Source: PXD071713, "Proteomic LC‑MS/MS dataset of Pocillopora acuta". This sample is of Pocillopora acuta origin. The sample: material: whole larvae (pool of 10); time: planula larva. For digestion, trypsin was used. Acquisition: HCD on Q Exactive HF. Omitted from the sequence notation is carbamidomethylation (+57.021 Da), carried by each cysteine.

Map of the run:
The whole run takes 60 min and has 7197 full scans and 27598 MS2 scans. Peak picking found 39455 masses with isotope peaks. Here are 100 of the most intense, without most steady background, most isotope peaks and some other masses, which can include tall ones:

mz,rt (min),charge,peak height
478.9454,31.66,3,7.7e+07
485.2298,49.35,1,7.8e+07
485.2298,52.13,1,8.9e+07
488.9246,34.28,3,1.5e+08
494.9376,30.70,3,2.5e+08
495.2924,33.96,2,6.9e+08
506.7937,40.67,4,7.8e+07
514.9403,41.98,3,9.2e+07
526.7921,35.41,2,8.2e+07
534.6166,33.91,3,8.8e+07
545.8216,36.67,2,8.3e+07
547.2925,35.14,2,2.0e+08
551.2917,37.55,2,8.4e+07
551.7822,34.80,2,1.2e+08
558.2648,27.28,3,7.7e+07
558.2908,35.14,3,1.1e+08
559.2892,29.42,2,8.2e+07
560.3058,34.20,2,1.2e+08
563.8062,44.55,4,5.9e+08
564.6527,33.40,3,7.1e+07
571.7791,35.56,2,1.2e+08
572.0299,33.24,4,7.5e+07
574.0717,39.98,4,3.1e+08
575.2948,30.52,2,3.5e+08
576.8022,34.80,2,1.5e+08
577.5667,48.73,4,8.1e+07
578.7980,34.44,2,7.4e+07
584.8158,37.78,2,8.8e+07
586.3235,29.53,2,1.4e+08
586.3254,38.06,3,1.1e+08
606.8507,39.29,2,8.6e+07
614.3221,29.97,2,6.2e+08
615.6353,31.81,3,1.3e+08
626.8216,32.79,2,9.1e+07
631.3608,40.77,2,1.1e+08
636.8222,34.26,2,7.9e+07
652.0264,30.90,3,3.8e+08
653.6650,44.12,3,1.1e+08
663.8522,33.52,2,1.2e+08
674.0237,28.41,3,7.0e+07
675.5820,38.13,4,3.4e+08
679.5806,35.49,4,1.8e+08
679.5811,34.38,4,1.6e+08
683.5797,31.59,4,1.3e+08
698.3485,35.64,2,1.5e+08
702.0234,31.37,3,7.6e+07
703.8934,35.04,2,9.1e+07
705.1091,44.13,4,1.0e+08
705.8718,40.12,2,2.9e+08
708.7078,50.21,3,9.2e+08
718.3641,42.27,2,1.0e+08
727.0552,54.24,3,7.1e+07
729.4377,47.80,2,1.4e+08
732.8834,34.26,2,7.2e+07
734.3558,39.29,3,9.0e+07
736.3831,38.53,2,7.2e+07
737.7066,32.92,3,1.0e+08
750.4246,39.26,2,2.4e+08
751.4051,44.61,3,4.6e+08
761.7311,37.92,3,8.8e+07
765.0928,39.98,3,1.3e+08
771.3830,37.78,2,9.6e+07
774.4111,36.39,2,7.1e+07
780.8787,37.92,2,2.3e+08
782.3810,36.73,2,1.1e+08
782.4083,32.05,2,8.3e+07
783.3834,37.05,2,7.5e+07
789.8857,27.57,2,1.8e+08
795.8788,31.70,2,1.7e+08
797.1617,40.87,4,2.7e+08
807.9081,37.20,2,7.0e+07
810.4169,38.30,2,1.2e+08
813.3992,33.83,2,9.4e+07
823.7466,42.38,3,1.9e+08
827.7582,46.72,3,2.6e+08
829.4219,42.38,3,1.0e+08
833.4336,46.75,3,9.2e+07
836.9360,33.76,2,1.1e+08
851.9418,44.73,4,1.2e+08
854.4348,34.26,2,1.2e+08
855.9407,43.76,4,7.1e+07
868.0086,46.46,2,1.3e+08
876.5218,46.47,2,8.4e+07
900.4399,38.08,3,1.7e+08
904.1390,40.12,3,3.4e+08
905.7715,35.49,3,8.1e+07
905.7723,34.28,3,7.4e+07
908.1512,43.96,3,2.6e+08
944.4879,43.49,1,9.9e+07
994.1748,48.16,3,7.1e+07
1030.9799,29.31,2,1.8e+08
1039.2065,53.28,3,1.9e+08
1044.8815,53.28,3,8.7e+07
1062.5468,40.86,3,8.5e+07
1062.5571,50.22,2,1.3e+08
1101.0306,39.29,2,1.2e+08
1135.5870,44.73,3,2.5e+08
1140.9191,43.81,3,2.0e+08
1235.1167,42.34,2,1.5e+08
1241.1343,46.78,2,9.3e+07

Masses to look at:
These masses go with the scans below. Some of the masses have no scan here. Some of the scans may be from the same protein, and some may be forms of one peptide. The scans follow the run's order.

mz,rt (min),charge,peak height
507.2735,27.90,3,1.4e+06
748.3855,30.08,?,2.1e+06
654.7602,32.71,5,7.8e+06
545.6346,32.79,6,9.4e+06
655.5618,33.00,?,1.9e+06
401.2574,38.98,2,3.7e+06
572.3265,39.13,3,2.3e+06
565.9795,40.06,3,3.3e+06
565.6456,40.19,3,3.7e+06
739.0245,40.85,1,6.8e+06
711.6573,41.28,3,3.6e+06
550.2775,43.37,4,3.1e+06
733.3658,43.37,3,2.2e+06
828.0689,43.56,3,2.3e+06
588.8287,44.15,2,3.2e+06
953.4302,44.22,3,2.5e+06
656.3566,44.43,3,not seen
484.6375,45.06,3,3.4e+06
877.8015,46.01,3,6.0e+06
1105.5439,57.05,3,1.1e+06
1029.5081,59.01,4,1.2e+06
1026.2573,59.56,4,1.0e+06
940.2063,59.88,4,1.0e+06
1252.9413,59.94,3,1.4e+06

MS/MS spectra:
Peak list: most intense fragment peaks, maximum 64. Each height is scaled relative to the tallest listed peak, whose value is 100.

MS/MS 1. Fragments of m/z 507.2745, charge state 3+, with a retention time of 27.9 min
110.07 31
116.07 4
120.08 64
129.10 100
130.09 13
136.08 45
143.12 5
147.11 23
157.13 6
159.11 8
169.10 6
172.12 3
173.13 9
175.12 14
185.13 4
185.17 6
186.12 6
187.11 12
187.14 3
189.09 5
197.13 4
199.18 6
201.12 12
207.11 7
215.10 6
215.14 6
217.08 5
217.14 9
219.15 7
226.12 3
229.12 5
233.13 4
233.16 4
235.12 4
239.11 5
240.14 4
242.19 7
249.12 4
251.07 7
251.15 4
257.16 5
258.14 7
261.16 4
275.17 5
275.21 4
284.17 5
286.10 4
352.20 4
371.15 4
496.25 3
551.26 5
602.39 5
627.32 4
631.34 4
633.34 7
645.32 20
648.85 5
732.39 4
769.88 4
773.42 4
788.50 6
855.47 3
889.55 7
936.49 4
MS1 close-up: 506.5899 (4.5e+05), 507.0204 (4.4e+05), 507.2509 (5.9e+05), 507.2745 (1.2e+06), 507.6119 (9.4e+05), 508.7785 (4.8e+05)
Fragment ions:
147.11: y1 +K
275.21: y2 +K
602.39: y5 +VEV
788.50: y7 +SV
889.55: y8 +T
215.10: b2 +VD
129.10: y1-H2O
130.09: y1-NH3
187.11: a2
Ranking: {"VDTSDLTSVVEVKK": "90%"}
Source protein: Serine/arginine repetitive matrix protein 1 (PMEA_00016901, A0AAU9VNL4, Pocillopora meandrina)

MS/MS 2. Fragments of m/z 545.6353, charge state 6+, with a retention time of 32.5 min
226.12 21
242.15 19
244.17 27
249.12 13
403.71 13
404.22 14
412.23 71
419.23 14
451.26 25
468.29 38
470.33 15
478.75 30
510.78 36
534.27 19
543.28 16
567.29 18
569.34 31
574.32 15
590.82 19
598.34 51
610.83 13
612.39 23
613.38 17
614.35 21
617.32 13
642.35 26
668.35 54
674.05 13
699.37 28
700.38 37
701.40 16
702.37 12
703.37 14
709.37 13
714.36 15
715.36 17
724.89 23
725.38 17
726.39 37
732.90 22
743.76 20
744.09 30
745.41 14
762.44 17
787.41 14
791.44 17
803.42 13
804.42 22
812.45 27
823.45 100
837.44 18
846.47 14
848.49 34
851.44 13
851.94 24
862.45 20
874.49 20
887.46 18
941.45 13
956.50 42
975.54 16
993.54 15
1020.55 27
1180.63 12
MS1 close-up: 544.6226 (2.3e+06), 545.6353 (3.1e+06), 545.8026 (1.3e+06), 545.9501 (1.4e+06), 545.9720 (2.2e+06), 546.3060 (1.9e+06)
Fragment ions:
468.29: y4
569.34: y5 +T
700.38: y6 +M
837.44: y7 +H
419.23: y7(2+)
1180.63: y10 +PFV
590.82: y10(2+)
743.76: y19(3+)
451.26: y4-NH3
617.32: b12-NH3(2+)
744.09: y19(3+)+i
Ranking: {"VPSLHYGTNAPLLHVRPHVPFVHMTPPVR": "60%"}
Source protein: Uncharacterized protein (pdam_00011477, A0A3M6TUV1, Pocillopora damicornis), if the peptide is right

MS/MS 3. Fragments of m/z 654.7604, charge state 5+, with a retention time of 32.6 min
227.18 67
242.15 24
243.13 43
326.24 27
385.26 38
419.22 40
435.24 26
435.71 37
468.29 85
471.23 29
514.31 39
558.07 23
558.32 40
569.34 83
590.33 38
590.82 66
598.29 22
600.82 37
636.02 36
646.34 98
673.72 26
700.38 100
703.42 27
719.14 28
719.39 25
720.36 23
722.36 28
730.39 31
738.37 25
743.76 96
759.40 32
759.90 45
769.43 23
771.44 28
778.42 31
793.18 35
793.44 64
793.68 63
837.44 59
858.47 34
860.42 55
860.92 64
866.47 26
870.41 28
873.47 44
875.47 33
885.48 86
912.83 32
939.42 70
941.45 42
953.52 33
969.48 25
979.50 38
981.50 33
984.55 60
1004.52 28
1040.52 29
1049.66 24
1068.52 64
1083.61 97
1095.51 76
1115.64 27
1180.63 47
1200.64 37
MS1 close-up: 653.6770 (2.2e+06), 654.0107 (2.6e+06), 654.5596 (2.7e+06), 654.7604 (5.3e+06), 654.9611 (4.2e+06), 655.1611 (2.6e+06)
Fragment ions:
468.29: y4
569.34: y5 +T
700.38: y6 +M
837.44: y7 +H
419.22: y7(2+)
1180.63: y10 +PFV
590.82: y10(2+)
590.33: y15(3+)
953.52: y16(2+) +H
636.02: y16(3+)
673.72: y17(3+) +L
743.76: y19(3+) +PL
969.48: b9
1040.52: b10 +A
778.42: b21(3+)
435.24: internal PSLH
Ranking: {"VPSLHYGTNAPLLHVRPHVPFVHMTPPVR selected as M+1": "90%"}
Source protein: Uncharacterized protein (pdam_00011477, A0A3M6TUV1, Pocillopora damicornis)

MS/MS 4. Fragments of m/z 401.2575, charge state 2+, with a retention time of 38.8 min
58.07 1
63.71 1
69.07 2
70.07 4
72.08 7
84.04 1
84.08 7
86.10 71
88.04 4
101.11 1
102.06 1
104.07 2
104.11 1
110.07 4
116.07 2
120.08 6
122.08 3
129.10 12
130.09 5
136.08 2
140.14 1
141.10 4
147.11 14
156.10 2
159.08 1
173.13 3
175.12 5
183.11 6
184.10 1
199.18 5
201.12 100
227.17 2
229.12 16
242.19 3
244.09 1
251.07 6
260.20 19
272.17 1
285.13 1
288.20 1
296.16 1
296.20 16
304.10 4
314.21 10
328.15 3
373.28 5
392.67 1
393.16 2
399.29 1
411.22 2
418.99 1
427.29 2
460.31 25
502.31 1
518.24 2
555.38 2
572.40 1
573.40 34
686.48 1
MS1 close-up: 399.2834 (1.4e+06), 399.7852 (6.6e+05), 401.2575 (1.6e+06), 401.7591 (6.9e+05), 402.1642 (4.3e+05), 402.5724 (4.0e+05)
Fragment ions:
147.11: y1 +K
260.20: y2 +L
373.28: y3 +I
460.31: y4 +S
573.40: y5 +I
686.48: y6 +L
229.12: b2 +DL
129.10: y1-H2O
130.09: y1-NH3
242.19: y2-H2O
555.38: y5-H2O
411.22: b4-H2O
88.04: a1
201.12: a2
314.21: a3
199.18: internal LI-CO
227.17: internal LI
427.29: internal LISI
84.08: immonium K-NH3
86.10: immonium L/I
101.11: immonium K
Ranking: {"DLISILK": "95%"}
Source protein: RNA helicase (PMEA_00017962, A0AAU9X4W2, Pocillopora meandrina)

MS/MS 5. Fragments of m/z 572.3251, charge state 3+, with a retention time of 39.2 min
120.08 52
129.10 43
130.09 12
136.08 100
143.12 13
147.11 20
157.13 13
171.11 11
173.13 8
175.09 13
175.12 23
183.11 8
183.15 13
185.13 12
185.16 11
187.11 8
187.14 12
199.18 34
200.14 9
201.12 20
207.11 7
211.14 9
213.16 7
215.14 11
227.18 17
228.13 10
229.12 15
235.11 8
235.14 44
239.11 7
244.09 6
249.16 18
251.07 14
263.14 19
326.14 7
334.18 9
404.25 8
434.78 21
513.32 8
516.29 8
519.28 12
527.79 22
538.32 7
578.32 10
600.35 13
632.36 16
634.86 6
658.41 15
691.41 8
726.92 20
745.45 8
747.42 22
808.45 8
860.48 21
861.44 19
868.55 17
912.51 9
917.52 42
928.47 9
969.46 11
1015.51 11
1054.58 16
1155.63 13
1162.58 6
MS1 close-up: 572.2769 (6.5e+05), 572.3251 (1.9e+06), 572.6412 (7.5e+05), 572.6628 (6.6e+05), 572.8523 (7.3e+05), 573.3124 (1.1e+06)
Fragment ions:
175.12: y1 +R
513.32: y5
600.35: y6 +S
747.42: y7 +F
917.52: y9 +GI
1054.58: y10 +H
527.79: y10(2+)
1155.63: y11 +T
578.32: y11(2+)
634.86: y12(2+) +L
691.41: y13(2+) +I
726.92: y14(2+) +A
808.45: y15(2+) +Y
263.14: b2 +VY
334.18: b3 +A
519.28: y10-NH3(2+)
235.14: a2
143.12: internal GI-CO
157.13: internal AI-CO
171.11: internal GI
185.13: internal AI
187.14: internal LT-CO
199.18: internal IL-CO
207.11: internal YA-CO
215.14: internal LT
227.18: internal IL
235.11: internal YA
239.11: internal TH
120.08: immonium F
136.08: immonium Y
Ranking: {"VYAILTHGIFSGPALR": "99%"}
Source protein: ribose-phosphate diphosphokinase (pdam_00013062, A0A3M6TJS4, Pocillopora damicornis)

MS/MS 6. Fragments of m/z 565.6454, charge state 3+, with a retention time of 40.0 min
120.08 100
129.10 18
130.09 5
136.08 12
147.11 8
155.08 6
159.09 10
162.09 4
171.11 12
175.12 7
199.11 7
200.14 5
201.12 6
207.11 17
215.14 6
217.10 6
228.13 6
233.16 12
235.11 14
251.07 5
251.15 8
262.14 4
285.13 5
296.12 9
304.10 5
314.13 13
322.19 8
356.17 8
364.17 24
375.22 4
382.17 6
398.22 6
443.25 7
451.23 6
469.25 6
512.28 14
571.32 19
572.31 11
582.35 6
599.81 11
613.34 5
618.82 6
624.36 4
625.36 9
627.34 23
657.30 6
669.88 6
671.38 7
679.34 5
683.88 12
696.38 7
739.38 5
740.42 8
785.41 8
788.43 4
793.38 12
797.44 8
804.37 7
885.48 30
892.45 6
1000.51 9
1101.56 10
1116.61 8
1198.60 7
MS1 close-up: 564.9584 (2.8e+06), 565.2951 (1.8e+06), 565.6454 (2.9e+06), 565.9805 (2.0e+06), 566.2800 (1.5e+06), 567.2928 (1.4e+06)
Fragment ions:
175.12: y1 +R
1116.61: y9
627.34: y10(2+) +H
797.44: y13(2+) +LLN
215.14: b2 +TL
1000.51: y8-NH3
618.82: y10-NH3(2+)
788.43: y13-H2O(2+)
Ranking: {"TLLNHVM[+15.9949]TRIDIPR": "50%", "KHFPSINWLISHSK selected as M+1": "5%"}
More than one sequence is compatible with the scan.
Source protein: Fibrinogen C-terminal domain-containing protein (PMEA_00016333, A0AAU9VP45, Pocillopora meandrina), if the peptide is right

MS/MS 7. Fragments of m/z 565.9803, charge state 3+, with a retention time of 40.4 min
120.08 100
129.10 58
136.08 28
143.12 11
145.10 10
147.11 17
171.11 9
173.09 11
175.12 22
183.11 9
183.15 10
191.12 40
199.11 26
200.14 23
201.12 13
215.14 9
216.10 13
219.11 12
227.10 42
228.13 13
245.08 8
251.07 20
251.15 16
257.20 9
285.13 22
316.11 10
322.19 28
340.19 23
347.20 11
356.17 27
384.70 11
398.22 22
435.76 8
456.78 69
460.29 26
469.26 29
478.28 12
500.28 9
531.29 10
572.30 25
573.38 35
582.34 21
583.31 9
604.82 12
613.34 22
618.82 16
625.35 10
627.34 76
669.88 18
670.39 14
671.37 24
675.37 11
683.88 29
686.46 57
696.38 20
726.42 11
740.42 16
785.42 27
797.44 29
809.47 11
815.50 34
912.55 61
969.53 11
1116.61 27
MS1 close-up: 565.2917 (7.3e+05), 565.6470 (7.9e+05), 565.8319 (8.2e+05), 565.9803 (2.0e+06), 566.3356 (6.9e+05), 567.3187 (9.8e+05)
Fragment ions:
175.12: y1 +R
500.28: y4 +DIP
435.76: y7(2+) +TRI
1116.61: y9 +VM[+15.9949]
627.34: y10(2+) +H
797.44: y13(2+) +LLN
215.14: b2 +TL
618.82: y10-NH3(2+)
Ranking: {"TLLNHVM[+15.9949]TRIDIPR selected as M+1": "40%", "TLLN[+0.9840]HVM[+15.9949]TRIDIPR": "15%"}
Deamidation and a 13C precursor both add about 1 Da.
Source protein: Fibrinogen C-terminal domain-containing protein (PMEA_00016333, A0AAU9VP45, Pocillopora meandrina), if the peptide is right

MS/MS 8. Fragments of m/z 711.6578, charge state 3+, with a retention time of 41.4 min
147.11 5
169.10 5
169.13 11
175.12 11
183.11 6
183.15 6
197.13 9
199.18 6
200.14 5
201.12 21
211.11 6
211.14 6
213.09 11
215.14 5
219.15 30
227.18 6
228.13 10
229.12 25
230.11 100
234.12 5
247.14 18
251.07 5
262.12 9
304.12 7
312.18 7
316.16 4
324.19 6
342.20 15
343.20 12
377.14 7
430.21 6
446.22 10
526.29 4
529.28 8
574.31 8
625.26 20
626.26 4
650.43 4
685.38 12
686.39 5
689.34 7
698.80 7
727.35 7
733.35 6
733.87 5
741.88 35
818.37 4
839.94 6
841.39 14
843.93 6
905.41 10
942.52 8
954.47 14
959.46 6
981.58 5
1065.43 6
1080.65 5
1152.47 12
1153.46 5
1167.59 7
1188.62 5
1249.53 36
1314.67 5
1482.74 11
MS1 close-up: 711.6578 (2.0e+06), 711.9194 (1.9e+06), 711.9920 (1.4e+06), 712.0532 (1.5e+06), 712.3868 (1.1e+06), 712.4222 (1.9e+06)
Fragment ions:
175.12: y1 +R
312.18: y2 +H
574.31: y4 +YV
689.34: y5 +D
818.37: y6 +E
905.41: y7 +S
1065.43: y8 +C
1152.47: y9 +S
1249.53: y10 +P
625.26: y10(2+)
698.80: y11(2+) +F
247.14: b2 +FV
219.15: a2
Ranking: {"FVINFDFPSCSEDYVHR selected as M+1": "98%"}
Source protein: RNA helicase (PMEA_00017962, A0AAU9X4W2, Pocillopora meandrina)

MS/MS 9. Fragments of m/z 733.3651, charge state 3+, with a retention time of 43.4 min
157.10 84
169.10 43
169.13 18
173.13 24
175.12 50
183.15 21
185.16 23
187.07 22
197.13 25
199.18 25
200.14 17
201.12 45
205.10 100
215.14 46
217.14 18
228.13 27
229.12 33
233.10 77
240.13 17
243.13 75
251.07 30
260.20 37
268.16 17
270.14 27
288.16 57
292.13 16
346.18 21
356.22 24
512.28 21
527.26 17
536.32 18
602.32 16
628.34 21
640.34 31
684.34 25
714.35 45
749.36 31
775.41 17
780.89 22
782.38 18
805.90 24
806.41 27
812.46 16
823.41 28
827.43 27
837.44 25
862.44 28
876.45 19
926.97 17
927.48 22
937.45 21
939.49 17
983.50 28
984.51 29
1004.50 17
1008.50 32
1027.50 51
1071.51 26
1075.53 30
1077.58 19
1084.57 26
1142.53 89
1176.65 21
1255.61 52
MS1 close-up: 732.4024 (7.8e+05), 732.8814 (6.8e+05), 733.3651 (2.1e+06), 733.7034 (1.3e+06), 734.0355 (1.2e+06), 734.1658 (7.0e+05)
Fragment ions:
260.20: y2 +IK
512.28: y4 +HD
823.41: y7 +SSH
1027.50: y9 +GF
1142.53: y10 +D
1255.61: y11 +L
749.36: y13(2+) +NQ
805.90: y14(2+) +L
862.44: y15(2+) +L
983.50: y17(2+) +LE
233.10: b2 +TM
346.18: b3 +L
205.10: a2
292.13: internal GFS
806.41: y14(2+)+i
Ranking: {"TMLELLNQLDGFSSHHDIK": "99%"}
Source protein: AAA+ ATPase domain-containing protein (pdam_00003180, A0A3M6UAY9, Pocillopora damicornis)

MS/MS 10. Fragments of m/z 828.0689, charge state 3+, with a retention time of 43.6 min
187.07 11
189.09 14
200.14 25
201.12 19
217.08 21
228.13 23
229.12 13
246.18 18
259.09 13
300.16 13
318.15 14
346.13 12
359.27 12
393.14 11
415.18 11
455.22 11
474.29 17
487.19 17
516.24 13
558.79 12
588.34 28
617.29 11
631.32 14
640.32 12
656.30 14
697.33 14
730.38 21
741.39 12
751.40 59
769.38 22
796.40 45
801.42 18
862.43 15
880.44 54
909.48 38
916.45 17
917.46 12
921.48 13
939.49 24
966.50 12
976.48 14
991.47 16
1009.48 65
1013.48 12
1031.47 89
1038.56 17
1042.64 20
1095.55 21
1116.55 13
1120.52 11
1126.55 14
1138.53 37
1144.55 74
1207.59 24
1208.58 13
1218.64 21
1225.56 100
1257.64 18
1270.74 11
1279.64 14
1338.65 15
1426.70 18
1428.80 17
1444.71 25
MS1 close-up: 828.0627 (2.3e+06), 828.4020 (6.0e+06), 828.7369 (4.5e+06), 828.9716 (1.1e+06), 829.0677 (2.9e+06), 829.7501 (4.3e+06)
Fragment ions:
246.18: y2 +VK
359.27: y3 +L
474.29: y4 +D
588.34: y5 +N
751.40: y6 +Y
880.44: y7 +E
1009.48: y8 +E
1138.53: y9 +E
1225.56: y10 +S
1338.65: y11 +L
617.29: b5
730.38: b6 +L
801.42: b7 +A
916.45: b8 +D
1031.47: b9 +D
516.24: b9(2+)
1144.55: b10 +L
1257.64: b11 +L
862.43: y7-H2O
991.47: y8-H2O
1120.52: y9-H2O
1126.55: b10-H2O
187.07: internal AD
189.09: internal SE-CO
201.12: internal LS
217.08: internal SE
229.12: internal VE
259.09: internal EE
300.16: internal LAD
346.13: internal SEE
Ranking: {"MKVEELADDLLSEEEYNDLVK": "99%"}
Source protein: Glycine cleavage system H protein (pdam_00010320, A0A3M6UDF0, Pocillopora damicornis)

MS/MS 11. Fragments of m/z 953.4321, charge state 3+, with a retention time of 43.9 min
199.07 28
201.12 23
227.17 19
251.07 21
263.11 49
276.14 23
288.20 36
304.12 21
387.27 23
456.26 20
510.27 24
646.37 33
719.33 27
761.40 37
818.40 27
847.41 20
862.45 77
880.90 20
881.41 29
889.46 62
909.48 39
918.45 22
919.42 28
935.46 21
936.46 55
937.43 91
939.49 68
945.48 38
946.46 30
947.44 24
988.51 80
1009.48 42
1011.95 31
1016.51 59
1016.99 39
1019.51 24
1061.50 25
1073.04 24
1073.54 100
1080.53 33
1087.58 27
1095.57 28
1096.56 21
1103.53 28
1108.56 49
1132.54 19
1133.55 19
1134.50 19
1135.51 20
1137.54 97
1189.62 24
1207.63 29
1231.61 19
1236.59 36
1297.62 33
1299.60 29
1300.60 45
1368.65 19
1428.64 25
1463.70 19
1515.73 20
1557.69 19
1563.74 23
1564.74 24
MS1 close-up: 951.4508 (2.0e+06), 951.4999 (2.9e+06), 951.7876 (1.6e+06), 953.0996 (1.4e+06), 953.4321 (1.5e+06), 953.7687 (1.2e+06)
Fragment ions:
988.51: y9
1103.53: y10 +D
1297.62: y12 +GH
1368.65: y13 +A
1515.73: y14 +F
880.90: y17(2+) +GGM
1011.95: y19(2+) +MM
1061.50: y20(2+) +V
276.14: b3 +AFG
937.43: y18-H2O(2+)
719.33: b8-H2O
947.44: precursor-H2O(3+)
881.41: y17(2+)+i
Ranking: {"AFGAGADFVMMGGMFAGHDQSGGELIER": "90%"}
Source protein: GMP reductase (pdam_00011371, A0A3M6UCF5, Pocillopora damicornis)

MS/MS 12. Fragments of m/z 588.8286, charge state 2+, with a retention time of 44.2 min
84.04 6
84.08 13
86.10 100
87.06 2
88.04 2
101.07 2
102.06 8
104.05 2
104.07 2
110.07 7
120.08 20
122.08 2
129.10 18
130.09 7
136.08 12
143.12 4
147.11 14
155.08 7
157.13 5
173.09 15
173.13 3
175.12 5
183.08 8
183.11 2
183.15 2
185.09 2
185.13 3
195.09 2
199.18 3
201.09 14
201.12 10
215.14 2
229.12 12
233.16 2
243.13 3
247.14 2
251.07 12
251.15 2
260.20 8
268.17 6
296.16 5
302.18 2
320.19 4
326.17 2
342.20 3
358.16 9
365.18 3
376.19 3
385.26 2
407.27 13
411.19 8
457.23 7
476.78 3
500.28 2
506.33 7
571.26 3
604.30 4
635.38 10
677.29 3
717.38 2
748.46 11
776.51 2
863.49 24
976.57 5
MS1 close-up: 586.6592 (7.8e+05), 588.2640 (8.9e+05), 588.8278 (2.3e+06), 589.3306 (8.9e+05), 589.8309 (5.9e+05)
Fragment ions:
147.11: y1 +K
260.20: y2 +L
407.27: y3 +F
506.33: y4 +V
635.38: y5 +E
748.46: y6 +L
863.49: y7 +D
976.57: y8 +I
201.09: b2 +EA
129.10: y1-H2O
130.09: y1-NH3
183.08: b2-H2O
296.16: b3-H2O
411.19: b4-H2O
102.06: a1
173.09: a2
157.13: internal AI-CO
185.13: internal AI
201.12: internal ID-CO
215.14: internal LE-CO
229.12: internal ID
243.13: internal LE
247.14: internal VF
342.20: internal IDL
358.16: internal DLE
376.19: internal EVF
457.23: internal DLEV
84.04: immonium E-H2O
84.08: immonium K-NH3
86.10: immonium L/I
88.04: immonium D
120.08: immonium F
Ranking: {"EAIDLEVFLK": "99%"}
Source protein: Tumor susceptibility gene 101 protein (PMEA_00021243, A0AAU9XFU7, Pocillopora meandrina)

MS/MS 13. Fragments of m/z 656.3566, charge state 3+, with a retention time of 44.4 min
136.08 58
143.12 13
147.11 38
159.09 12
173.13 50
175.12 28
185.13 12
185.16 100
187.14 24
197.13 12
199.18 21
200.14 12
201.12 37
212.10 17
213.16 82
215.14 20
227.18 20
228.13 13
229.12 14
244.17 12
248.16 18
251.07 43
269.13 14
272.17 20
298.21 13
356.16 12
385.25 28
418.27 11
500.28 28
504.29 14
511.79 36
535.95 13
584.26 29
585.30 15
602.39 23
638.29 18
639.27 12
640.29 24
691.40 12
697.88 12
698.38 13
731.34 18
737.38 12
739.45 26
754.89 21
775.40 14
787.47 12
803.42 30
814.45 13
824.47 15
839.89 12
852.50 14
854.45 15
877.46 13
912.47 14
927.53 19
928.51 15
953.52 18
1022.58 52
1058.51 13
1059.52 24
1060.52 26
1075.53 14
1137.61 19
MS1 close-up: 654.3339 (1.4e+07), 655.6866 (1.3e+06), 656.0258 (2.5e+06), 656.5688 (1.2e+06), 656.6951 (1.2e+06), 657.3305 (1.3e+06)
Fragment ions:
147.11: y1 +K
248.16: y2 +T
418.27: y4 +GI
602.39: y6 +AL
739.45: y7 +H
1022.58: y9 +PW
511.79: y9(2+)
1137.61: y10 +D
697.88: y13(2+) +GSI
754.89: y14(2+) +N
803.42: y15(2+) +P
535.95: y15(3+)
213.16: b2 +IV
201.12: y4-NH3(2+)
185.16: a2
269.13: internal PNG
356.16: internal PNGS
584.26: internal PNGSID
159.09: immonium W
698.38: y13(2+)+i
Ranking: {"IVFPNGSIDPWHALGITK selected as M+2": "90%", "IVFPN[+0.9840]GSIDPWHALGITK selected as M+1": "5%"}
Deamidation and a 13C precursor both add about 1 Da.
Source protein: Serine protease K12H4.7 (PMEA_00030197, A0AAU9XT51, Pocillopora meandrina)

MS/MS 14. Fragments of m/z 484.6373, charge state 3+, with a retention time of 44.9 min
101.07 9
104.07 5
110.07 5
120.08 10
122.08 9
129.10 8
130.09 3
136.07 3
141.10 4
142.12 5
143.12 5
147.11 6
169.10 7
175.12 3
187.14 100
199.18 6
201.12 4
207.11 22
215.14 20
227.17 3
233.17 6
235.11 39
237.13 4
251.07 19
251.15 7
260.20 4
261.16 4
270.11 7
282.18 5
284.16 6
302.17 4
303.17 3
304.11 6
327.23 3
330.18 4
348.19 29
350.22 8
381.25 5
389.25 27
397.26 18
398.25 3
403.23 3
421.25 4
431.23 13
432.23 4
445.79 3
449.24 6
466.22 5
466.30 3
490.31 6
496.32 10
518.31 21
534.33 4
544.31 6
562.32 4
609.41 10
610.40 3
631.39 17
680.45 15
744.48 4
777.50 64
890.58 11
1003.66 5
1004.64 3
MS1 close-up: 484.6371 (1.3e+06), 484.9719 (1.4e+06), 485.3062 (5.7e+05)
Fragment ions:
147.11: y1 +K
260.20: y2 +I
397.26: y3 +H
496.32: y4 +V
609.41: y5 +I
680.45: y6 +A
777.50: y7 +P
389.25: y7(2+)
890.58: y8 +L
1003.66: y9 +I
215.14: b2 +TI
302.17: b3 +S
449.24: b4 +F
562.32: b5 +I
129.10: y1-H2O
130.09: y1-NH3
284.16: b3-H2O
431.23: b4-H2O
544.31: b5-H2O
187.14: a2
141.10: internal PA-CO
169.10: internal PA
199.18: internal IL-CO
201.12: internal IS
207.11: internal SF-CO
227.17: internal IL
233.17: internal FI-CO
235.11: internal SF
237.13: internal VH
251.15: internal HI
261.16: internal FI
282.18: internal LPA
330.18: internal ISF-H2O
348.19: internal ISF
350.22: internal IVH
381.25: internal PAIV
518.31: internal PAIVH
631.39: internal PAIVHI
110.07: immonium H
120.08: immonium F
Ranking: {"TISFILPAIVHIK": "99%"}
Source protein: RNA helicase (PMEA_00017962, A0AAU9X4W2, Pocillopora meandrina)

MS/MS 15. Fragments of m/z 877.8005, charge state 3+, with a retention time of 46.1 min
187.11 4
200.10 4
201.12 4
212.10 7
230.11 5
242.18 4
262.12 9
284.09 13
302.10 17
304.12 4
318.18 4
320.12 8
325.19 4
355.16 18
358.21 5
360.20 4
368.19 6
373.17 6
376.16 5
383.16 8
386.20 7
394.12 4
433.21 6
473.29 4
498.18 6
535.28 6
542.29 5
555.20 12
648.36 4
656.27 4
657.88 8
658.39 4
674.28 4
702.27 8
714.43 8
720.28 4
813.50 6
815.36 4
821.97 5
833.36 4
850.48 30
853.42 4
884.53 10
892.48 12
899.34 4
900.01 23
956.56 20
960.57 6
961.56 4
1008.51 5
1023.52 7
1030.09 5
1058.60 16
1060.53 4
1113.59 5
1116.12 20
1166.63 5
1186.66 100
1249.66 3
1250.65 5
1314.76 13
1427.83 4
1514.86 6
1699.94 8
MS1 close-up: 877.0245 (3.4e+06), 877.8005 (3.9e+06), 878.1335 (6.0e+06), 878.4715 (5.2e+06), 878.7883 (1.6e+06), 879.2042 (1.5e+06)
Fragment ions:
360.20: y3 +NAR
473.29: y4 +I
714.43: y6 +QI
813.50: y7 +V
960.57: y8 +F
1186.66: y10 +PE
1314.76: y11 +K
657.88: y11(2+)
1427.83: y12 +L
1514.86: y13 +S
821.97: y15(2+) +GA
1699.94: y16 +G
850.48: y16(2+)
900.01: y17(2+) +V
956.56: y18(2+) +L
1030.09: y19(2+) +F
1058.60: y20(2+) +G
1116.12: y21(2+) +D
302.10: b3 +EGD
720.28: b7
833.36: b8 +L
1023.52: b20(2+)
284.09: b3-H2O
383.16: b4-H2O
498.18: b5-H2O
555.20: b6-H2O
702.27: b7-H2O
815.36: b8-H2O
201.12: internal SL
242.18: internal LK
318.18: internal GFL
320.12: internal DGF
433.21: internal DGFL
Ranking: {"EGDVDGFLVGGASLKPEFVQIINAR": "99%"}
Source protein: Triosephosphate isomerase (pdam_00011133, A0A3M6U3T0, Pocillopora damicornis)

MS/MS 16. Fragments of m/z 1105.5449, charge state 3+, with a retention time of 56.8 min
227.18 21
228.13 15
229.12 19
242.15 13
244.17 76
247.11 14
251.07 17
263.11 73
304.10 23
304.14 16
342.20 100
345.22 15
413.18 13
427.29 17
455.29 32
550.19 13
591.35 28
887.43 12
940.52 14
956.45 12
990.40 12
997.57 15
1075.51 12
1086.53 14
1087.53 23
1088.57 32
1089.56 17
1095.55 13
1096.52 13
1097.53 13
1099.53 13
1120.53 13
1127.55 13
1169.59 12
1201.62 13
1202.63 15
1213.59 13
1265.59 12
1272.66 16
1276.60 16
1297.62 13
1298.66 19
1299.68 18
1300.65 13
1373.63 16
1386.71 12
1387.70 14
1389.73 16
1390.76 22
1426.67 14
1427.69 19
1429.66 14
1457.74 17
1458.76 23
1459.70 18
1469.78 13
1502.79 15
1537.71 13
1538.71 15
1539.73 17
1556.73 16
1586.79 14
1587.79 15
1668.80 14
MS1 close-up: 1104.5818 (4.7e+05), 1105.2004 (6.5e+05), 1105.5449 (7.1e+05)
Fragment ions:
244.17: y2 +PK
1276.60: y11
1537.71: y13 +FN
227.18: b2 +LI
342.20: b3 +D
455.29: b4 +I
1373.63: y12-NH3
1120.53: y19-NH3(2+)
427.29: a4
242.15: internal LGA
1538.71: y13+i
Ranking: {"LIDILGAEDDVVMQYVFNM[+15.9949]LESEKSPDPK selected as M+3": "70%", "LIDILGAEDDVVMQYVFN[+0.9840]M[+15.9949]LESEKSPDPK selected as M+2": "15%"}
Deamidation and a 13C precursor both add about 1 Da.
Source protein: Serine/arginine repetitive matrix protein 1 (PMEA_00016901, A0AAU9VNL4, Pocillopora meandrina)

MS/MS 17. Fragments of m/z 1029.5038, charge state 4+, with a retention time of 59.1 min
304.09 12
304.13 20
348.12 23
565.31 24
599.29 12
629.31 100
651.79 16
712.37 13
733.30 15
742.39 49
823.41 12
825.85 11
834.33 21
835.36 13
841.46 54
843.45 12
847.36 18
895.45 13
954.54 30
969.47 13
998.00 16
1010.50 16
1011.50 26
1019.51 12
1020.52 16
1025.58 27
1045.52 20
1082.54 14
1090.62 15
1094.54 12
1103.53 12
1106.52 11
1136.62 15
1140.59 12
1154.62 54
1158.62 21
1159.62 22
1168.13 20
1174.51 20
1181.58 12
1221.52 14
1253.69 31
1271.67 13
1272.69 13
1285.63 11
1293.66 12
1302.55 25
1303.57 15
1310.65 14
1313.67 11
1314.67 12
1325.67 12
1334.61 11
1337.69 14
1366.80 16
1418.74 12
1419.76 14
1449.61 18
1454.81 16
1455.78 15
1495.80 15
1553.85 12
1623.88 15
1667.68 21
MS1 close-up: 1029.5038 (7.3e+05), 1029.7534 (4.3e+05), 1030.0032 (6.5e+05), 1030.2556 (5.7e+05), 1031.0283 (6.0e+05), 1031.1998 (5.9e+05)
Fragment ions:
629.31: y5
742.39: y6 +L
841.46: y7 +V
954.54: y8 +I
1025.58: y9 +A
1154.62: y10 +E
1253.69: y11 +V
1366.80: y12 +L
1495.80: y13 +E
1623.88: y14 +Q
1168.13: y21(2+)
1325.67: y24(2+) +SDI
348.12: b3 +AM[+15.9949]E
847.36: b7
1174.51: b10 +PTE
1302.55: b11 +Q
651.79: b11(2+)
733.30: b12(2+) +Y
1667.68: b14 +SD
834.33: b14(2+)
1090.62: y10-CH4SO
1136.62: y10-H2O
1159.62: y21-NH3(2+)
825.85: b14-NH3(2+)
Ranking: {"AM[+15.9949]EVDERPTEQYSDIGGLDQQIQELVEAIVLPM[+15.9949]THK": "90%"}
Source protein: AAA+ ATPase domain-containing protein (pdam_00003180, A0A3M6UAY9, Pocillopora damicornis)

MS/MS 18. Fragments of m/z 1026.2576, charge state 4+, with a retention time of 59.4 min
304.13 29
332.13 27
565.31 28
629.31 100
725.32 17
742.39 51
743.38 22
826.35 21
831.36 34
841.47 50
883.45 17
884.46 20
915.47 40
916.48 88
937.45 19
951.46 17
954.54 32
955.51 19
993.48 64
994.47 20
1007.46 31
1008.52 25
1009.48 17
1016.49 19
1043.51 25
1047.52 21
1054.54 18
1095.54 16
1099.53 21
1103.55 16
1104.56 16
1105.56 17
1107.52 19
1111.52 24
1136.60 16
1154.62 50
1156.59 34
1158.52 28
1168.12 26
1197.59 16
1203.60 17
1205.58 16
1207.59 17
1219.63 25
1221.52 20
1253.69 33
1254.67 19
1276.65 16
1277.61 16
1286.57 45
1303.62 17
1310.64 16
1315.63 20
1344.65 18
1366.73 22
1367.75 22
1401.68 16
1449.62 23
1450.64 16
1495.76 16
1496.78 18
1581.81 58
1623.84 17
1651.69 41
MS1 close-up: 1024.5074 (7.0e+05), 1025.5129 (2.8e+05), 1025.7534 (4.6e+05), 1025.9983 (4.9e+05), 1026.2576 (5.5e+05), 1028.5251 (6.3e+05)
Fragment ions:
629.31: y5
742.39: y6 +L
841.47: y7 +V
954.54: y8 +I
1154.62: y10 +EA
1253.69: y11 +V
1054.54: y18(2+)
1168.12: y21(2+) +GGL
332.13: b3 +AME
831.36: b7
1158.52: b10 +PTE
1286.57: b11 +Q
1449.62: b12 +Y
725.32: b12(2+)
1651.69: b14 +SD
826.35: b14(2+)
1136.60: y10-H2O
304.13: a3
Ranking: {"AMEVDERPTEQYSDIGGLDQQIQELVEAIVLPM[+15.9949]THK selected as M+3": "85%"}
Source protein: AAA+ ATPase domain-containing protein (pdam_00003180, A0A3M6UAY9, Pocillopora damicornis)

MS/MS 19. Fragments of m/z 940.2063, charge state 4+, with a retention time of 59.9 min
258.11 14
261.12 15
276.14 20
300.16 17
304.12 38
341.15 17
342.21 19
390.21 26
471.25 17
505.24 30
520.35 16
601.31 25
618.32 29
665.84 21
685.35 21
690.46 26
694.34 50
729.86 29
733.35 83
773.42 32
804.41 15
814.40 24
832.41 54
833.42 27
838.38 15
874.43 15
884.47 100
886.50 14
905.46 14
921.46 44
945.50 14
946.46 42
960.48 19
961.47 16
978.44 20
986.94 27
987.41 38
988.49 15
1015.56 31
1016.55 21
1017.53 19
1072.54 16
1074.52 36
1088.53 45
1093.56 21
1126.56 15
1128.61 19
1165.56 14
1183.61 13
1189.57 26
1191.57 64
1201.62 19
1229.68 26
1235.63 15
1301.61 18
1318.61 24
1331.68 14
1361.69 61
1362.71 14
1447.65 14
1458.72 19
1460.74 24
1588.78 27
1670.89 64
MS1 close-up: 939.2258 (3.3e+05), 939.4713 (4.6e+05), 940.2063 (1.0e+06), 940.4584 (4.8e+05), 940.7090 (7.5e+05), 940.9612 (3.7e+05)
Fragment ions:
390.21: y3 +SQR
505.24: y4 +D
618.32: y5 +L
733.35: y6 +D
832.41: y7 +V
946.46: y8 +N
1074.52: y10 +GA
1189.57: y11 +D
1318.61: y12 +E
1447.65: y13 +E
986.94: y18(2+)
1229.68: b11
814.40: y7-H2O
341.15: internal DPQ
342.21: internal VIE
471.25: internal ELLD
Ranking: {"TLPYLVSNVIELLDVDPQDNAEEDGANVDLDSQR selected as M+1": "80%"}
Source protein: AAA+ ATPase domain-containing protein (pdam_00003180, A0A3M6UAY9, Pocillopora damicornis), if the peptide is right

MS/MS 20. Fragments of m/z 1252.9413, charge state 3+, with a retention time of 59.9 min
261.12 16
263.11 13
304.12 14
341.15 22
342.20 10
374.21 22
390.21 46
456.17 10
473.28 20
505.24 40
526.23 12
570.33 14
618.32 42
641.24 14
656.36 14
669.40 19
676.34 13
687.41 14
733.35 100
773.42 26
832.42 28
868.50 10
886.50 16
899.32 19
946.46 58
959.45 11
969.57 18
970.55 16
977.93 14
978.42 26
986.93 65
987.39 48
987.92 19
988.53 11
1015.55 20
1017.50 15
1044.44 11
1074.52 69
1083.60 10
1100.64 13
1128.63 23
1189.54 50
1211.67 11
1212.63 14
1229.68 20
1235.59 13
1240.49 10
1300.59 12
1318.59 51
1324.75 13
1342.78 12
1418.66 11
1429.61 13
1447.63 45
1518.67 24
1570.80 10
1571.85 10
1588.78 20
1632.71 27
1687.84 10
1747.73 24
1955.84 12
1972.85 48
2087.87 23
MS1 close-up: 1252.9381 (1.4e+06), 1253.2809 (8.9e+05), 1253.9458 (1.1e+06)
Fragment ions:
390.21: y3 +SQR
505.24: y4 +D
618.32: y5 +L
733.35: y6 +D
832.42: y7 +V
946.46: y8 +N
1017.50: y9 +A
1074.52: y10 +G
1189.54: y11 +D
1318.59: y12 +E
1447.63: y13 +E
1518.67: y14 +A
1632.71: y15 +N
1747.73: y16 +D
1972.85: y18 +PQ
986.93: y18(2+)
2087.87: y19 +D
1044.44: y19(2+)
687.41: b6
1100.64: b10
1229.68: b11 +E
1342.78: b12 +L
1300.59: y12-H2O
1429.61: y13-H2O
1955.84: y18-NH3
977.93: y18-H2O(2+)
978.42: y18-NH3(2+)
570.33: b5-H2O
669.40: b6-H2O
1083.60: b10-NH3
1211.67: b11-H2O
1324.75: b12-H2O
261.12: internal PY
341.15: internal DPQ
342.20: internal VIE
374.21: internal LPY
456.17: internal DPQD
473.28: internal PYLV
526.23: internal PQDNA
Ranking: {"TLPYLVSNVIELLDVDPQDNAEEDGANVDLDSQR": "99%"}
Source protein: AAA+ ATPase domain-containing protein (pdam_00003180, A0A3M6UAY9, Pocillopora damicornis)

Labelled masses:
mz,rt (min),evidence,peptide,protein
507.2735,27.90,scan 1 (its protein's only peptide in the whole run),VDTSDLTSVVEVKK,Serine/arginine repetitive matrix protein 1 (A0AAU9VNL4) (rests on one peptide)
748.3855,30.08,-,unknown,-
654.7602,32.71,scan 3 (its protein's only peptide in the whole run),VPSLHYGTNAPLLHVRPHVPFVHMTPPVR selected as M+1,Uncharacterized protein (A0A3M6TUV1) (rests on one peptide)
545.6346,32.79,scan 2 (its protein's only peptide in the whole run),VPSLHYGTNAPLLHVRPHVPFVHMTPPVR (uncertain),"Uncharacterized protein (A0A3M6TUV1), if the peptide is right (rests on one peptide)"
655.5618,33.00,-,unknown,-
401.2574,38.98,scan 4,DLISILK,RNA helicase (A0AAU9X4W2)
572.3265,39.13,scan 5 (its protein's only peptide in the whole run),VYAILTHGIFSGPALR,ribose-phosphate diphosphokinase (A0A3M6TJS4) (rests on one peptide)
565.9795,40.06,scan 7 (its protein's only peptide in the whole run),TLLNHVM[+15.9949]TRIDIPR selected as M+1 (only a guess),"Fibrinogen C-terminal domain-containing protein (A0AAU9VP45), if the peptide is right (rests on one peptide)"
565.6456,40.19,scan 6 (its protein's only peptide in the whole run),TLLNHVM[+15.9949]TRIDIPR (only a guess),"Fibrinogen C-terminal domain-containing protein (A0AAU9VP45), if the peptide is right (rests on one peptide)"
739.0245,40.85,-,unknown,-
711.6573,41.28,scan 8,FVINFDFPSCSEDYVHR selected as M+1,RNA helicase (A0AAU9X4W2)
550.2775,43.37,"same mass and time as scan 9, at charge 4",TMLELLNQLDGFSSHHDIK,AAA+ ATPase domain-containing protein (A0A3M6UAY9)
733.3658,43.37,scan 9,TMLELLNQLDGFSSHHDIK,AAA+ ATPase domain-containing protein (A0A3M6UAY9)
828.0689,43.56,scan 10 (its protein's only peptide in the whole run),MKVEELADDLLSEEEYNDLVK,Glycine cleavage system H protein (A0A3M6UDF0) (rests on one peptide)
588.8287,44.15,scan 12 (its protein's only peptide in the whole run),EAIDLEVFLK,Tumor susceptibility gene 101 protein (A0AAU9XFU7) (rests on one peptide)
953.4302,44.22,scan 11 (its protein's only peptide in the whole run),AFGAGADFVMMGGMFAGHDQSGGELIER,GMP reductase (A0A3M6UCF5) (rests on one peptide)
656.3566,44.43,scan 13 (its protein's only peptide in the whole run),IVFPNGSIDPWHALGITK selected as M+2,Serine protease K12H4.7 (A0AAU9XT51) (rests on one peptide)
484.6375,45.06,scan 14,TISFILPAIVHIK,RNA helicase (A0AAU9X4W2)
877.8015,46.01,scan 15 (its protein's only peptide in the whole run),EGDVDGFLVGGASLKPEFVQIINAR,Triosephosphate isomerase (A0A3M6U3T0) (rests on one peptide)
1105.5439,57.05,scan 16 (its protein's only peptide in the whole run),LIDILGAEDDVVMQYVFNM[+15.9949]LESEKSPDPK selected as M+3 (uncertain),Serine/arginine repetitive matrix protein 1 (A0AAU9VNL4) (rests on one peptide)
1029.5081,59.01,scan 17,AM[+15.9949]EVDERPTEQYSDIGGLDQQIQELVEAIVLPM[+15.9949]THK,AAA+ ATPase domain-containing protein (A0A3M6UAY9)
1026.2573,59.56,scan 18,AMEVDERPTEQYSDIGGLDQQIQELVEAIVLPM[+15.9949]THK selected as M+3,AAA+ ATPase domain-containing protein (A0A3M6UAY9)
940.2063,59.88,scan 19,TLPYLVSNVIELLDVDPQDNAEEDGANVDLDSQR selected as M+1 (uncertain),"AAA+ ATPase domain-containing protein (A0A3M6UAY9), if the peptide is right"
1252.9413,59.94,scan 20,TLPYLVSNVIELLDVDPQDNAEEDGANVDLDSQR,AAA+ ATPase domain-containing protein (A0A3M6UAY9)

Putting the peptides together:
- Scans 1 and 16: 2 peptides of Serine/arginine repetitive matrix protein 1 (PMEA_00016901, A0AAU9VNL4, Pocillopora meandrina). These scans cover residues 57-85 and 237-250 of its 1333 residues.
- Scans 4, 8 and 14: 3 peptides of RNA helicase (PMEA_00017962, A0AAU9X4W2, Pocillopora meandrina). These scans cover residues 151-163, 418-434 and 461-467 of its 671 residues.
- Scans 9, 17, 18 and 20: 3 peptides of AAA+ ATPase domain-containing protein (pdam_00003180, A0A3M6UAY9, Pocillopora damicornis). These scans cover residues 72-105, 162-197 and 297-315 of its 427 residues. Scan 19 may belong here too.